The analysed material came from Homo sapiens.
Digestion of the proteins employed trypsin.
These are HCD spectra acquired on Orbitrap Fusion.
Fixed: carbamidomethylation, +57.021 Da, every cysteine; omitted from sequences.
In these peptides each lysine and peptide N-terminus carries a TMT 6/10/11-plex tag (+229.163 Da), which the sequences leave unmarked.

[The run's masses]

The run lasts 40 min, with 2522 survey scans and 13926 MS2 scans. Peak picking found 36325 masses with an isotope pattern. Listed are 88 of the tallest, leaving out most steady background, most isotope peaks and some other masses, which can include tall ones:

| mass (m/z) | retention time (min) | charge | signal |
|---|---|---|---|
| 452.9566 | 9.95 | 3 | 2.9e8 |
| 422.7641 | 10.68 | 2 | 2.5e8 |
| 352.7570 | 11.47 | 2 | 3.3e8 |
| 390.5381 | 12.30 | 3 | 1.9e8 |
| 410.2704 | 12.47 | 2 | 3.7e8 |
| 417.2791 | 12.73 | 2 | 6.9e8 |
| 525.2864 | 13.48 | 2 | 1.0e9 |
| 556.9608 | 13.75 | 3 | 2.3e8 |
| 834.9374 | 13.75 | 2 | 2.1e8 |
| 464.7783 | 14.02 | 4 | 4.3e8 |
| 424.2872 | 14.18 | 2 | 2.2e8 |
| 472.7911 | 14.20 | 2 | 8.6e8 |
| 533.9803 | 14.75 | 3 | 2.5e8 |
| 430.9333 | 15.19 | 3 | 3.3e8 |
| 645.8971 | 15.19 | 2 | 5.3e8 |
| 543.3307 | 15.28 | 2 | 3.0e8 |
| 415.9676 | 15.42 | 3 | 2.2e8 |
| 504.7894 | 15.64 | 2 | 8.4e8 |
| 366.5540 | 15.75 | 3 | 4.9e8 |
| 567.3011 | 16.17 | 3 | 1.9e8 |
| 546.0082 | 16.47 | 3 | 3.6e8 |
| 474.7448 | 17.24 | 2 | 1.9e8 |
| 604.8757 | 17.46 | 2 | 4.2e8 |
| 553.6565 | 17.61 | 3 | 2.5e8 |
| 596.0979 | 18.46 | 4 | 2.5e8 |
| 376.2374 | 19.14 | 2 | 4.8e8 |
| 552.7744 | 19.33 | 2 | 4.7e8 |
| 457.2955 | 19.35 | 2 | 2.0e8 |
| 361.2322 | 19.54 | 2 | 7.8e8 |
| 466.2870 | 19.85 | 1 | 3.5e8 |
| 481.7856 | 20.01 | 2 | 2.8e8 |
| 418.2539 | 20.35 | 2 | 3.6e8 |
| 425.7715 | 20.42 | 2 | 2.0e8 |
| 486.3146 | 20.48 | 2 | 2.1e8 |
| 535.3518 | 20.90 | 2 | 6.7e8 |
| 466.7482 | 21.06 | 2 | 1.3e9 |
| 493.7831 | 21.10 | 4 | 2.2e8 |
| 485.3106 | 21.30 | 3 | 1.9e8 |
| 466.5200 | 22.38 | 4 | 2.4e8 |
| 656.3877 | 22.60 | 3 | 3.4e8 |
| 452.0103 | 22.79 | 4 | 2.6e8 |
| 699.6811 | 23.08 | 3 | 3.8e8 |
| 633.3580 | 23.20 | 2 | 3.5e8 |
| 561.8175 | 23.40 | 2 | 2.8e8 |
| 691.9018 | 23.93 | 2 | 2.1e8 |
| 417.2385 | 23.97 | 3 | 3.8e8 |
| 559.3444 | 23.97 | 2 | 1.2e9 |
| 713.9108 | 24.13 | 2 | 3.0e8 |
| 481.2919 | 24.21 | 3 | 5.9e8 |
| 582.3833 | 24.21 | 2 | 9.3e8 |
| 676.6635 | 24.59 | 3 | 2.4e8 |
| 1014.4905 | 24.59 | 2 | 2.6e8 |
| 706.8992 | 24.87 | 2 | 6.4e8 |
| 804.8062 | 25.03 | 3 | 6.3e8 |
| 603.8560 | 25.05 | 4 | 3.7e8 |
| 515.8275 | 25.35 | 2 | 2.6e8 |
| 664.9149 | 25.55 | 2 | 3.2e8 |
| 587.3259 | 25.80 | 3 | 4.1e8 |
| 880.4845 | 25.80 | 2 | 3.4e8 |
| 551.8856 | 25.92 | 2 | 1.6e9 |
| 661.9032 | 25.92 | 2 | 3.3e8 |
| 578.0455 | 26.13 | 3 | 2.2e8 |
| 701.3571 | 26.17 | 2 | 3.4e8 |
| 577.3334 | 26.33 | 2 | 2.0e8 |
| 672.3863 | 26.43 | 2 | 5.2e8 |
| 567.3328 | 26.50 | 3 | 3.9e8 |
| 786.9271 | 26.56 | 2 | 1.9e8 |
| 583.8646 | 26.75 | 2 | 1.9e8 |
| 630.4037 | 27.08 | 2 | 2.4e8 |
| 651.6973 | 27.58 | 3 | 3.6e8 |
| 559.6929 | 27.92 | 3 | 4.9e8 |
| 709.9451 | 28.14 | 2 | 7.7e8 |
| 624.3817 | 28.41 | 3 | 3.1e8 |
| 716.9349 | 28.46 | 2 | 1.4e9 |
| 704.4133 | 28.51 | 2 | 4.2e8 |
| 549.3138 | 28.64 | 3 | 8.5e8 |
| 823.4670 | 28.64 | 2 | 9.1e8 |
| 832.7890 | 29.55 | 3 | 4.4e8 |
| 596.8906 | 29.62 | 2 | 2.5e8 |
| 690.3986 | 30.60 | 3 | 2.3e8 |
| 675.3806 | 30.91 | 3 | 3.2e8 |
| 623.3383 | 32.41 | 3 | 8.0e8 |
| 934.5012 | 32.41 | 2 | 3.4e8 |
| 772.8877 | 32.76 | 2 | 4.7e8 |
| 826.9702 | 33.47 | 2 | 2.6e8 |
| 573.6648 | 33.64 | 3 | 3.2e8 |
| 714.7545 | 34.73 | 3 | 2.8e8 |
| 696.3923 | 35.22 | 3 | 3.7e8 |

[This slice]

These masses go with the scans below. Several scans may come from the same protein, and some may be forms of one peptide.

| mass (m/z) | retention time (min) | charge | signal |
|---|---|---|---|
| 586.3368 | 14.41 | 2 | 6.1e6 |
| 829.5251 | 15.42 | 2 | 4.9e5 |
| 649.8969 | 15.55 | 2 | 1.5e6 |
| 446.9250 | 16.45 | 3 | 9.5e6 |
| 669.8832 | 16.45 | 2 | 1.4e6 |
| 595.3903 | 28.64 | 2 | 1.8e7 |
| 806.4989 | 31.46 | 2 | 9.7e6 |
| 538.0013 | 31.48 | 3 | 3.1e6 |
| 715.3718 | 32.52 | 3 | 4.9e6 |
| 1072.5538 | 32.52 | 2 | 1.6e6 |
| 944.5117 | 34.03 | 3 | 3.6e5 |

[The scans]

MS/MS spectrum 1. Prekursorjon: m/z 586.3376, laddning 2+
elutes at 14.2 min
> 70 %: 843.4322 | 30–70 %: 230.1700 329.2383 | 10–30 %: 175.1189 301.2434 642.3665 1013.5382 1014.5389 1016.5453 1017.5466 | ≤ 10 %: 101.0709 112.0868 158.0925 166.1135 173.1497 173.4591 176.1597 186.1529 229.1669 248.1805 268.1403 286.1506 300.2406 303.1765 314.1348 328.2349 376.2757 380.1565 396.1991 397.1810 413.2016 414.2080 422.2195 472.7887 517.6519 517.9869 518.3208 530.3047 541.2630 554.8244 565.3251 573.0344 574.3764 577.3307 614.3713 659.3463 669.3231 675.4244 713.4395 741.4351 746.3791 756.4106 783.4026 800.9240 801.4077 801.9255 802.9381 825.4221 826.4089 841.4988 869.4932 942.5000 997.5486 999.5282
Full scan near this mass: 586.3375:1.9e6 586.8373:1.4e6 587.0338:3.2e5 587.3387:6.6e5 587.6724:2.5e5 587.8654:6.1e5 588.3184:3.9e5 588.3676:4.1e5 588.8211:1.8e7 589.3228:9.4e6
Rank 1: VPSEVQQR, almost certain, 99%
Protein: Doublecortin domain-containing protein 2C (DCDC2C, A8MYV0)
Annotation:
- 101.07: imm Q
- 112.09: imm R-NH3
- 158.09: y1-NH3
- 175.12: y1
- 230.17: cleaved tag
- 286.15: y2-NH3
- 301.24: a1
- 303.18: y2
- 314.13: int. PSE
- 329.24: b1
- 413.20: int. PSEV
- 414.21: y3-NH3
- 422.22: y7++
- 530.30: y4
- 541.26: int. PSEVQ
- 577.33: precursor-H2O++
- 614.37: a4
- 642.37: b4
- 659.35: y5
- 669.32: int. PSEVQQ
- 713.44: a5
- 741.44: b5
- 746.38: y6
- 825.42: y7-H2O
- 826.41: y7-NH3
- 841.50: a6
- 843.43: y7
- 869.49: b6
- 997.55: b7

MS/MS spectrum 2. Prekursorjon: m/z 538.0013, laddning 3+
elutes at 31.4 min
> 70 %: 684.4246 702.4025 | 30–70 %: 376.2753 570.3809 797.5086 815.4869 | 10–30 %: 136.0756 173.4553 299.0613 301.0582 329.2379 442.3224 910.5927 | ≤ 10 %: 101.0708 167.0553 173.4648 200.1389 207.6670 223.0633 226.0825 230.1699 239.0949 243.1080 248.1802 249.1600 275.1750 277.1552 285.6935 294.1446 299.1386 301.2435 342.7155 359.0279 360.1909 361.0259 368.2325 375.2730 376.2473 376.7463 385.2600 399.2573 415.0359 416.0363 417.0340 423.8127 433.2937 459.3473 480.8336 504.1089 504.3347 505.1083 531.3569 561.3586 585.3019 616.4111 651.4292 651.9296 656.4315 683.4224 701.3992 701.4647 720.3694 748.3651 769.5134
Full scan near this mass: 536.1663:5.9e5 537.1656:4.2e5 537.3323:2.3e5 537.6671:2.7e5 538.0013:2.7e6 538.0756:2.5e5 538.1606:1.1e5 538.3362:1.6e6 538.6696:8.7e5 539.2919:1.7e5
Rank 1: VIQNIIYYK, almost certain, 99%
Protein: Phosphorylase b kinase regulatory subunit beta (PHKB, Q93100)
Annotation:
- 101.07: imm Q
- 136.08: imm Y
- 230.17: cleaved tag
- 243.11: int. QN
- 249.16: int. IY-CO
- 277.16: int. IY
- 301.24: a1
- 329.24: b1
- 376.28: y1
- 442.32: b2
- 570.38: b3
- 656.43: a4
- 684.42: b4
- 702.40: y3
- 769.51: a5
- 797.51: b5
- 815.49: y4
- 910.59: b6

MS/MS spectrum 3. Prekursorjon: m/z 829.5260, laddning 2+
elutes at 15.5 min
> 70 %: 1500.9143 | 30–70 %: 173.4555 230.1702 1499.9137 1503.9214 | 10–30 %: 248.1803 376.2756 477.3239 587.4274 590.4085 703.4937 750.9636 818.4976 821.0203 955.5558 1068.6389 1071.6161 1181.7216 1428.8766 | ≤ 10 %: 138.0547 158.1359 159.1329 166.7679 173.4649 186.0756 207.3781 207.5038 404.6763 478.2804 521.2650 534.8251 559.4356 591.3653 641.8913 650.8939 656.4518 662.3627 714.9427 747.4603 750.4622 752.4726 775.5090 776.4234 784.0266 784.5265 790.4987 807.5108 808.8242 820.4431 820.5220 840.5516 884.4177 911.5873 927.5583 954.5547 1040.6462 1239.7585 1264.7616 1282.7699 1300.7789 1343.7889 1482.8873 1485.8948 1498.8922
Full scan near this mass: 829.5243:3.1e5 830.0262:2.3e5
Rank 1: KCAHILTK, almost certain, 99%
Protein: Coatomer subunit gamma-1 (COPG1, Q9Y678)
Annotation:
- 230.17: cleaved tag
- 376.28: y1
- 477.32: y2
- 478.28: b4++
- 534.83: b5++
- 559.44: a1
- 587.43: b1
- 590.41: y3
- 591.37: b6++
- 641.89: b7++
- 703.49: y4
- 747.46: b2
- 790.50: a3
- 818.50: b3
- 820.52: precursor-H2O++
- 821.02: precursor-H2O++ M+1
- 840.55: y5
- 911.59: y6
- 927.56: a4
- 955.56: b4
- 1040.65: a5
- 1068.64: b5
- 1071.62: y7
- 1181.72: b6
- 1264.76: b7-H2O
- 1282.77: b7

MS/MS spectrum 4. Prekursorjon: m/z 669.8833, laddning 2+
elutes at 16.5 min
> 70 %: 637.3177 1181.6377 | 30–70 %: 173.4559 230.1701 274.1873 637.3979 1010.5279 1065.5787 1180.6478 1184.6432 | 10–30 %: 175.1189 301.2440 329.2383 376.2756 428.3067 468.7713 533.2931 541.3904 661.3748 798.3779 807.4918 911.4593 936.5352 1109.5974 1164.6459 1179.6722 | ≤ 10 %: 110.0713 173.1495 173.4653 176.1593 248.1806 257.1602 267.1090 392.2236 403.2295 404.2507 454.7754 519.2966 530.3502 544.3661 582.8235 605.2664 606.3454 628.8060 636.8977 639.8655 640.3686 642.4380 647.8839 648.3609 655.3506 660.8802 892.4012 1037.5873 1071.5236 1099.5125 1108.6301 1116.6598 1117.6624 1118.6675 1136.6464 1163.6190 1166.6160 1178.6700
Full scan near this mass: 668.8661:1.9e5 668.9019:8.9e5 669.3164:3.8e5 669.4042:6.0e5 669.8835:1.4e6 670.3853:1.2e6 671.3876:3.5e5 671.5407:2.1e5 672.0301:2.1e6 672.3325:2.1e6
Rank 1: VVLEHEEVR, almost certain, 99%
Protein: Coatomer subunit gamma-1 (COPG1, Q9Y678)
Annotation:
- 110.07: imm H
- 175.12: y1
- 230.17: cleaved tag
- 257.16: y2-NH3
- 267.11: int. EH
- 274.19: y2
- 301.24: a1
- 329.24: b1
- 403.23: y3
- 404.25: b5++
- 428.31: b2
- 468.77: b6++
- 533.29: b7++
- 541.39: b3
- 582.82: b8++
- 660.88: precursor-H2O++
- 661.37: precursor-NH3++
- 798.38: y6
- 807.49: b5
- 911.46: y7
- 936.54: b6
- 1010.53: y8
- 1037.59: a7
- 1065.58: b7
- 1136.65: a8
- 1164.65: b8

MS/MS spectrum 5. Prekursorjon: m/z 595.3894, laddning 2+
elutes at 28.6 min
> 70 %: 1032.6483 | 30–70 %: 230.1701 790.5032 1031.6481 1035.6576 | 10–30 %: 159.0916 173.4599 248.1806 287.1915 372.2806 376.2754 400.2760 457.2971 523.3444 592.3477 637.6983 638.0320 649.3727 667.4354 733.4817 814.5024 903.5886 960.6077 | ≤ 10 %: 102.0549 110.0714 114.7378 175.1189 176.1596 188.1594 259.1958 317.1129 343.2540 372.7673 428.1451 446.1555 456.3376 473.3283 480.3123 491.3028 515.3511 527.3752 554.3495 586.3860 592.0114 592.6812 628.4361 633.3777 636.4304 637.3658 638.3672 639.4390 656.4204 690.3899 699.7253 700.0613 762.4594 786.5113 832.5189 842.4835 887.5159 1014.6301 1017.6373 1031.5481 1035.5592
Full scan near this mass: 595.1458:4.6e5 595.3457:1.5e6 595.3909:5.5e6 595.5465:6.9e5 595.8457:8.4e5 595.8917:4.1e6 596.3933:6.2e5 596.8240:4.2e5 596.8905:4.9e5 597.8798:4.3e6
Rank 1: GLGPLFK, almost certain, 99%
Protein: Coatomer subunit gamma-1 (COPG1, Q9Y678)
Annotation:
- 230.17: cleaved tag
- 259.20: a1
- 287.19: b1
- 372.28: a2
- 376.28: y1
- 400.28: b2
- 457.30: b3
- 523.34: y2
- 554.35: b4
- 586.39: precursor-H2O++
- 636.43: y3
- 639.44: a5
- 667.44: b5
- 733.48: y4
- 786.51: a6
- 790.50: y5
- 814.50: b6
- 903.59: y6

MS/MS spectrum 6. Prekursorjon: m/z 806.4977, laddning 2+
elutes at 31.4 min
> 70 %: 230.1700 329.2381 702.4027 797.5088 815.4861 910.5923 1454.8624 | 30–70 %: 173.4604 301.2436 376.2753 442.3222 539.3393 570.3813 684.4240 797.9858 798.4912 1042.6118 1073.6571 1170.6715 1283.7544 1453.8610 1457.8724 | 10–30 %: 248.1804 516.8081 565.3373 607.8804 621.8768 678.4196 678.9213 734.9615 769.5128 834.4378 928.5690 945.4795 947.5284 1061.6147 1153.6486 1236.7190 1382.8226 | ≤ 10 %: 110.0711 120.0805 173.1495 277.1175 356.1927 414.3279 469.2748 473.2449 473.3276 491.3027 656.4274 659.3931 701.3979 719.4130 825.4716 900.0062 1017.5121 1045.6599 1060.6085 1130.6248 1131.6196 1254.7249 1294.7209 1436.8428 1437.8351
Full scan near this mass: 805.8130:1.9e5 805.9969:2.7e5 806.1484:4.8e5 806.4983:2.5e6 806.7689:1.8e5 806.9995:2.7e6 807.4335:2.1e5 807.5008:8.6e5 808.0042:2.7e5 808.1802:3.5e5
Same neutral mass as scan 2, at another charge and at about the same time. The peaks in common include that scan's b2, b3, b4, b5, b6, y1, y3 and y4.
Rank 1: VIQNIIYYK, almost certain, 99%
Protein: Phosphorylase b kinase regulatory subunit beta (PHKB, Q93100)
Annotation:
- 230.17: cleaved tag
- 301.24: a1
- 329.24: b1
- 356.19: int. IQN
- 376.28: y1
- 414.33: a2
- 442.32: b2
- 469.27: int. IQNI
- 539.34: y2
- 570.38: b3
- 656.43: a4
- 684.42: b4
- 702.40: y3
- 769.51: a5
- 797.51: b5
- 797.99: precursor-NH3++
- 798.49: precursor-NH3++ M+1
- 815.49: y4
- 910.59: b6
- 928.57: y5
- 1042.61: y6
- 1045.66: a7
- 1073.66: b7
- 1153.65: y7-NH3
- 1170.67: y7
- 1236.72: b8
- 1283.75: y8

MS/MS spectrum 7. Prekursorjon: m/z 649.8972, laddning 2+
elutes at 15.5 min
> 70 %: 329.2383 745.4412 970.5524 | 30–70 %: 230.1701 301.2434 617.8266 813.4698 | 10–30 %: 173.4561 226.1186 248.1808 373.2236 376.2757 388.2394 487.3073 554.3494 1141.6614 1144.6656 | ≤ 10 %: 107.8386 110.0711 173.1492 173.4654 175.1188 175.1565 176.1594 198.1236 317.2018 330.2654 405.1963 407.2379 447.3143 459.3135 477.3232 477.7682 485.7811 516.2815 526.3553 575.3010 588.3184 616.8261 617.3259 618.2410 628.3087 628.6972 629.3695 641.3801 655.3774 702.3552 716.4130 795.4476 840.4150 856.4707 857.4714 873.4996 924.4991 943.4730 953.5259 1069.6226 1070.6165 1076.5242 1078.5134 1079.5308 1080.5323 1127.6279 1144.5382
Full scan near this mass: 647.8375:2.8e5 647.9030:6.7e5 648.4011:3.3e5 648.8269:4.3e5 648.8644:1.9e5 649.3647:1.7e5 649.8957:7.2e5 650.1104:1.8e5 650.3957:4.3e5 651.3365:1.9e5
Rank 1: VPQPGNTK, highly likely, 95%
Protein: Small proline-rich protein 3 (SPRR3, Q9UBC9)
Annotation:
- 198.12: int. PQ-CO
- 226.12: int. PQ
- 230.17: cleaved tag
- 301.24: a1
- 329.24: b1
- 373.22: y5++
- 376.28: y1
- 459.31: y2-H2O
- 477.32: y2
- 485.78: y7++
- 526.36: a3
- 554.35: b3
- 641.38: precursor-NH3++
- 745.44: y5
- 856.47: y6-NH3
- 873.50: y6
- 953.53: y7-NH3
- 970.55: y7

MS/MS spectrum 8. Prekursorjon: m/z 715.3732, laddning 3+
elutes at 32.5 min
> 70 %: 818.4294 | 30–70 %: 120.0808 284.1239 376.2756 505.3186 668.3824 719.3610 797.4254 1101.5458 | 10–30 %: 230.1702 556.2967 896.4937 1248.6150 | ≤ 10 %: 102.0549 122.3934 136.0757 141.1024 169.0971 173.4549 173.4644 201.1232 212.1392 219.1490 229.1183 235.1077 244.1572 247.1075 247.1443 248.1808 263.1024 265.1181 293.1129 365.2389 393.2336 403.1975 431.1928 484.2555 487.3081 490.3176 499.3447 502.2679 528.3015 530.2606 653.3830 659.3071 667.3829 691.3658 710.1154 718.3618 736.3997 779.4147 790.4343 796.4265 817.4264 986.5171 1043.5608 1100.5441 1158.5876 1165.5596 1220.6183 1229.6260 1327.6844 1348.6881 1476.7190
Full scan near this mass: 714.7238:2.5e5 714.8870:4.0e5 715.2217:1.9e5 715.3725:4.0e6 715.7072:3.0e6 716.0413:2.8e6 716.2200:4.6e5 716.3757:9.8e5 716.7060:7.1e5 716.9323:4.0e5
Rank 1: YYYVPADFVEYEK, almost certain, 99%
Protein: Phosphorylase b kinase regulatory subunit beta (PHKB, Q93100)
Annotation:
- 102.05: imm E
- 120.08: imm F
- 136.08: imm Y
- 141.10: int. PA-CO
- 169.10: int. PA
- 201.12: int. VE-CO
- 219.15: int. FV-CO
- 229.12: int. VE
- 230.17: cleaved tag
- 235.11: int. DF-CO
- 244.16: y2-H2O++
- 247.14: int. FV
- 263.10: int. DF
- 265.12: int. EY-CO
- 284.12: int. PAD
- 293.11: int. EY
- 365.24: a1
- 376.28: y1
- 393.23: b1
- 431.19: int. PADF
- 487.31: y2-H2O
- 505.32: y2
- 528.30: a2
- 530.26: int. PADFV
- 556.30: b2
- 659.31: int. PADFVE
- 668.38: y3
- 691.37: a3
- 719.36: b3
- 779.41: y4-H2O
- 790.43: a4
- 797.43: y4
- 818.43: b4
- 896.49: y5
- 986.52: b6
- 1043.56: y6
- 1101.55: b7
- 1158.59: y7
- 1220.62: a8
- 1229.63: y8
- 1248.62: b8
- 1476.72: b10

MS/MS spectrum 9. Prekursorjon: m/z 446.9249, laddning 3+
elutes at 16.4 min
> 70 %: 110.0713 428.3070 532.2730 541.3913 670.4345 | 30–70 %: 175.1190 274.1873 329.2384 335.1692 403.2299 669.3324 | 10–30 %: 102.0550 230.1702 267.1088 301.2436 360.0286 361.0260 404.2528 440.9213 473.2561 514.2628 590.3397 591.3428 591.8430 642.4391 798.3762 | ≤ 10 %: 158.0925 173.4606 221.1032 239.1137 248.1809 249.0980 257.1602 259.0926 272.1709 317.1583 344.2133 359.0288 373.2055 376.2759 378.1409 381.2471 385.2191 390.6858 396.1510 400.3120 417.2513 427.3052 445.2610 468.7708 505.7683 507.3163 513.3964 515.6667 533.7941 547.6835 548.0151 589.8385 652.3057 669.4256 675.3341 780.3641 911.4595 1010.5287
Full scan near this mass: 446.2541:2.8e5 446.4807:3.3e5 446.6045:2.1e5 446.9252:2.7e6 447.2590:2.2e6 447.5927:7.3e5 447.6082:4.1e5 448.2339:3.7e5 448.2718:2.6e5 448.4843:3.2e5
The same neutral mass as scan 4, at another charge and at about the same time. Shared peaks include that scan's b5++, b6++, y1, y2, y3, y6, y7 and y8.
Rank 1: VVLEHEEVR, almost certain, 99%
Protein: Coatomer subunit gamma-1 (COPG1, Q9Y678)
Annotation:
- 102.06: imm E
- 110.07: imm H
- 158.09: y1-NH3
- 175.12: y1
- 230.17: cleaved tag
- 239.11: int. EH-CO
- 249.10: int. EH-H2O
- 257.16: y2-NH3
- 259.09: int. EE
- 267.11: int. EH
- 274.19: y2
- 301.24: a1
- 329.24: b1
- 335.17: y5++
- 378.14: int. EHE-H2O
- 385.22: y3-H2O
- 390.69: y6-H2O++
- 396.15: int. EHE
- 400.31: a2
- 403.23: y3
- 404.25: b5++
- 428.31: b2
- 440.92: precursor-H2O+++
- 468.77: b6++
- 505.77: y8++
- 513.40: a3
- 514.26: y4-H2O
- 532.27: y4
- 541.39: b3
- 642.44: a4
- 652.31: y5-NH3
- 669.33: y5
- 670.43: b4
- 780.36: y6-H2O
- 798.38: y6
- 911.46: y7
- 1010.53: y8

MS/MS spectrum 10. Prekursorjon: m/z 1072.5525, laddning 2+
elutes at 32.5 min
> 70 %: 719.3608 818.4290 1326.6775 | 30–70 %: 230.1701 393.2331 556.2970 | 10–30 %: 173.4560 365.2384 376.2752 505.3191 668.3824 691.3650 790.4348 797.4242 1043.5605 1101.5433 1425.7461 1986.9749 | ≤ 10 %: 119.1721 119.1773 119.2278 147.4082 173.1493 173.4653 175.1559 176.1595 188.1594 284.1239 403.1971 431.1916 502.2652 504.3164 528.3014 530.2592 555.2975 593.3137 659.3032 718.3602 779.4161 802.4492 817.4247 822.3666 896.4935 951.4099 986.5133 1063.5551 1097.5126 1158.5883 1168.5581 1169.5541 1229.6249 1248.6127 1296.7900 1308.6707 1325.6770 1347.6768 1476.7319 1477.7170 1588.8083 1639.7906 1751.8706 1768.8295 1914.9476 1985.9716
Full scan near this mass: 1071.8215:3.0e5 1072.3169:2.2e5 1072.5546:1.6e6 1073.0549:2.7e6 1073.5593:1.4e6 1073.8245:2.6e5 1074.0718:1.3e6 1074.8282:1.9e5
The same neutral mass as scan 8, in a different charge state and at about the same time. Recurring here: scan 8's y1, y2, y3, y4, y5, y6, y7 and y8.
Rank 1: YYYVPADFVEYEK, almost certain, 99%
Protein: Phosphorylase b kinase regulatory subunit beta (PHKB, Q93100)
Annotation:
- 230.17: cleaved tag
- 284.12: int. PAD
- 365.24: a1
- 376.28: y1
- 393.23: b1
- 431.19: int. PADF
- 505.32: y2
- 528.30: a2
- 530.26: int. PADFV
- 556.30: b2
- 659.30: int. PADFVE
- 668.38: y3
- 691.37: a3
- 719.36: b3
- 779.42: y4-H2O
- 790.43: a4
- 797.42: y4
- 818.43: b4
- 896.49: y5
- 986.51: b6
- 1043.56: y6
- 1063.56: precursor-H2O++
- 1101.54: b7
- 1158.59: y7
- 1229.62: y8
- 1248.61: b8
- 1308.67: y9-H2O
- 1326.68: y9
- 1347.68: b9
- 1425.75: y10
- 1476.73: b10
- 1588.81: y11
- 1639.79: b11
- 1751.87: y12
- 1768.83: b12

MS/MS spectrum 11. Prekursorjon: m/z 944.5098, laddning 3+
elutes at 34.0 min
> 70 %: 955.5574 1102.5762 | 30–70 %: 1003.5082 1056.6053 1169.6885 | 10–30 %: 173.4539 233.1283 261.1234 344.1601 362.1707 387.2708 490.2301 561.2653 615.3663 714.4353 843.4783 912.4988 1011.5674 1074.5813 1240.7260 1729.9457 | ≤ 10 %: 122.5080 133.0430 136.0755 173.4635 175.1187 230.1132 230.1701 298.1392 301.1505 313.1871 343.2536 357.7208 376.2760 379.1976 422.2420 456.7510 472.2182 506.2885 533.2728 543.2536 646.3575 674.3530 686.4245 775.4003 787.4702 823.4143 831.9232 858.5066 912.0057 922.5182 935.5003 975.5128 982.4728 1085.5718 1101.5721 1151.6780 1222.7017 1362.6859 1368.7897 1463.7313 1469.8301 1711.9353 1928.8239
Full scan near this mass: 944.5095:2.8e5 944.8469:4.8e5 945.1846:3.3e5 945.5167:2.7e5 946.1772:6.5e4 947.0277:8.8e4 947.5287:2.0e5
Rank 1: LNSAVECVPYTQALTPATALDLVR, almost certain, 99%
Protein: Adenylyltransferase and sulfurtransferase MOCS3 (MOCS3, O95396)
Annotation:
- 133.04: imm C(cam)
- 136.08: imm Y
- 175.12: y1
- 230.11: int. TQ
- 230.17: cleaved tag
- 233.13: int. PY-CO
- 261.12: int. PY
- 301.15: int. TQA
- 313.19: int. QAL
- 343.25: b1
- 344.16: int. PYT-H2O
- 362.17: int. PYT
- 387.27: y3
- 490.23: int. PYTQ
- 561.27: int. PYTQA
- 615.37: b4
- 674.35: int. PYTQAL
- 686.42: y6
- 714.44: b5
- 787.47: y7
- 843.48: b6
- 858.51: y8
- 955.56: y9
- 975.51: a7
- 1003.51: b7
- 1056.61: y10
- 1074.58: a8
- 1102.58: b8
- 1151.68: y11-H2O
- 1169.69: y11
- 1240.73: y12
- 1362.69: b10
- 1368.79: y13
- 1463.73: b11
- 1469.83: y14
- 1711.94: y16-H2O
- 1729.95: y16

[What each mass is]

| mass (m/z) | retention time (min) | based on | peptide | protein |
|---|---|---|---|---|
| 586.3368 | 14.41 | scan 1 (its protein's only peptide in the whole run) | VPSEVQQR | DCDC2C (rests on one peptide) |
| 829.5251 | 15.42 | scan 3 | KCAHILTK | COPG1 |
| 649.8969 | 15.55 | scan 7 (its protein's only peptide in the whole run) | VPQPGNTK | SPRR3 (rests on one peptide) |
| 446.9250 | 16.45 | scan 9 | VVLEHEEVR | COPG1 |
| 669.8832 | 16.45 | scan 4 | VVLEHEEVR | COPG1 |
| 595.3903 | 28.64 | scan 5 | GLGPLFK | COPG1 |
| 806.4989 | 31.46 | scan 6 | VIQNIIYYK | PHKB |
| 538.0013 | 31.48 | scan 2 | VIQNIIYYK | PHKB |
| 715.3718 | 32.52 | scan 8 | YYYVPADFVEYEK | PHKB |
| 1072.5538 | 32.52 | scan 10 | YYYVPADFVEYEK | PHKB |
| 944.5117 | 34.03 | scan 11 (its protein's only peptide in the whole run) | LNSAVECVPYTQALTPATALDLVR | MOCS3 (rests on one peptide) |

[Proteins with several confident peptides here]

- Scans 2, 6, 8 and 10: 2 peptides of Phosphorylase b kinase regulatory subunit beta (PHKB, Q93100). These scans cover residues 409-421 and 830-838 of its 1093 residues.
- Scans 3, 4, 5 and 9: 3 peptides of Coatomer subunit gamma-1 (COPG1, Q9Y678). These scans cover residues 43-50, 480-488 and 625-631 of its 874 residues.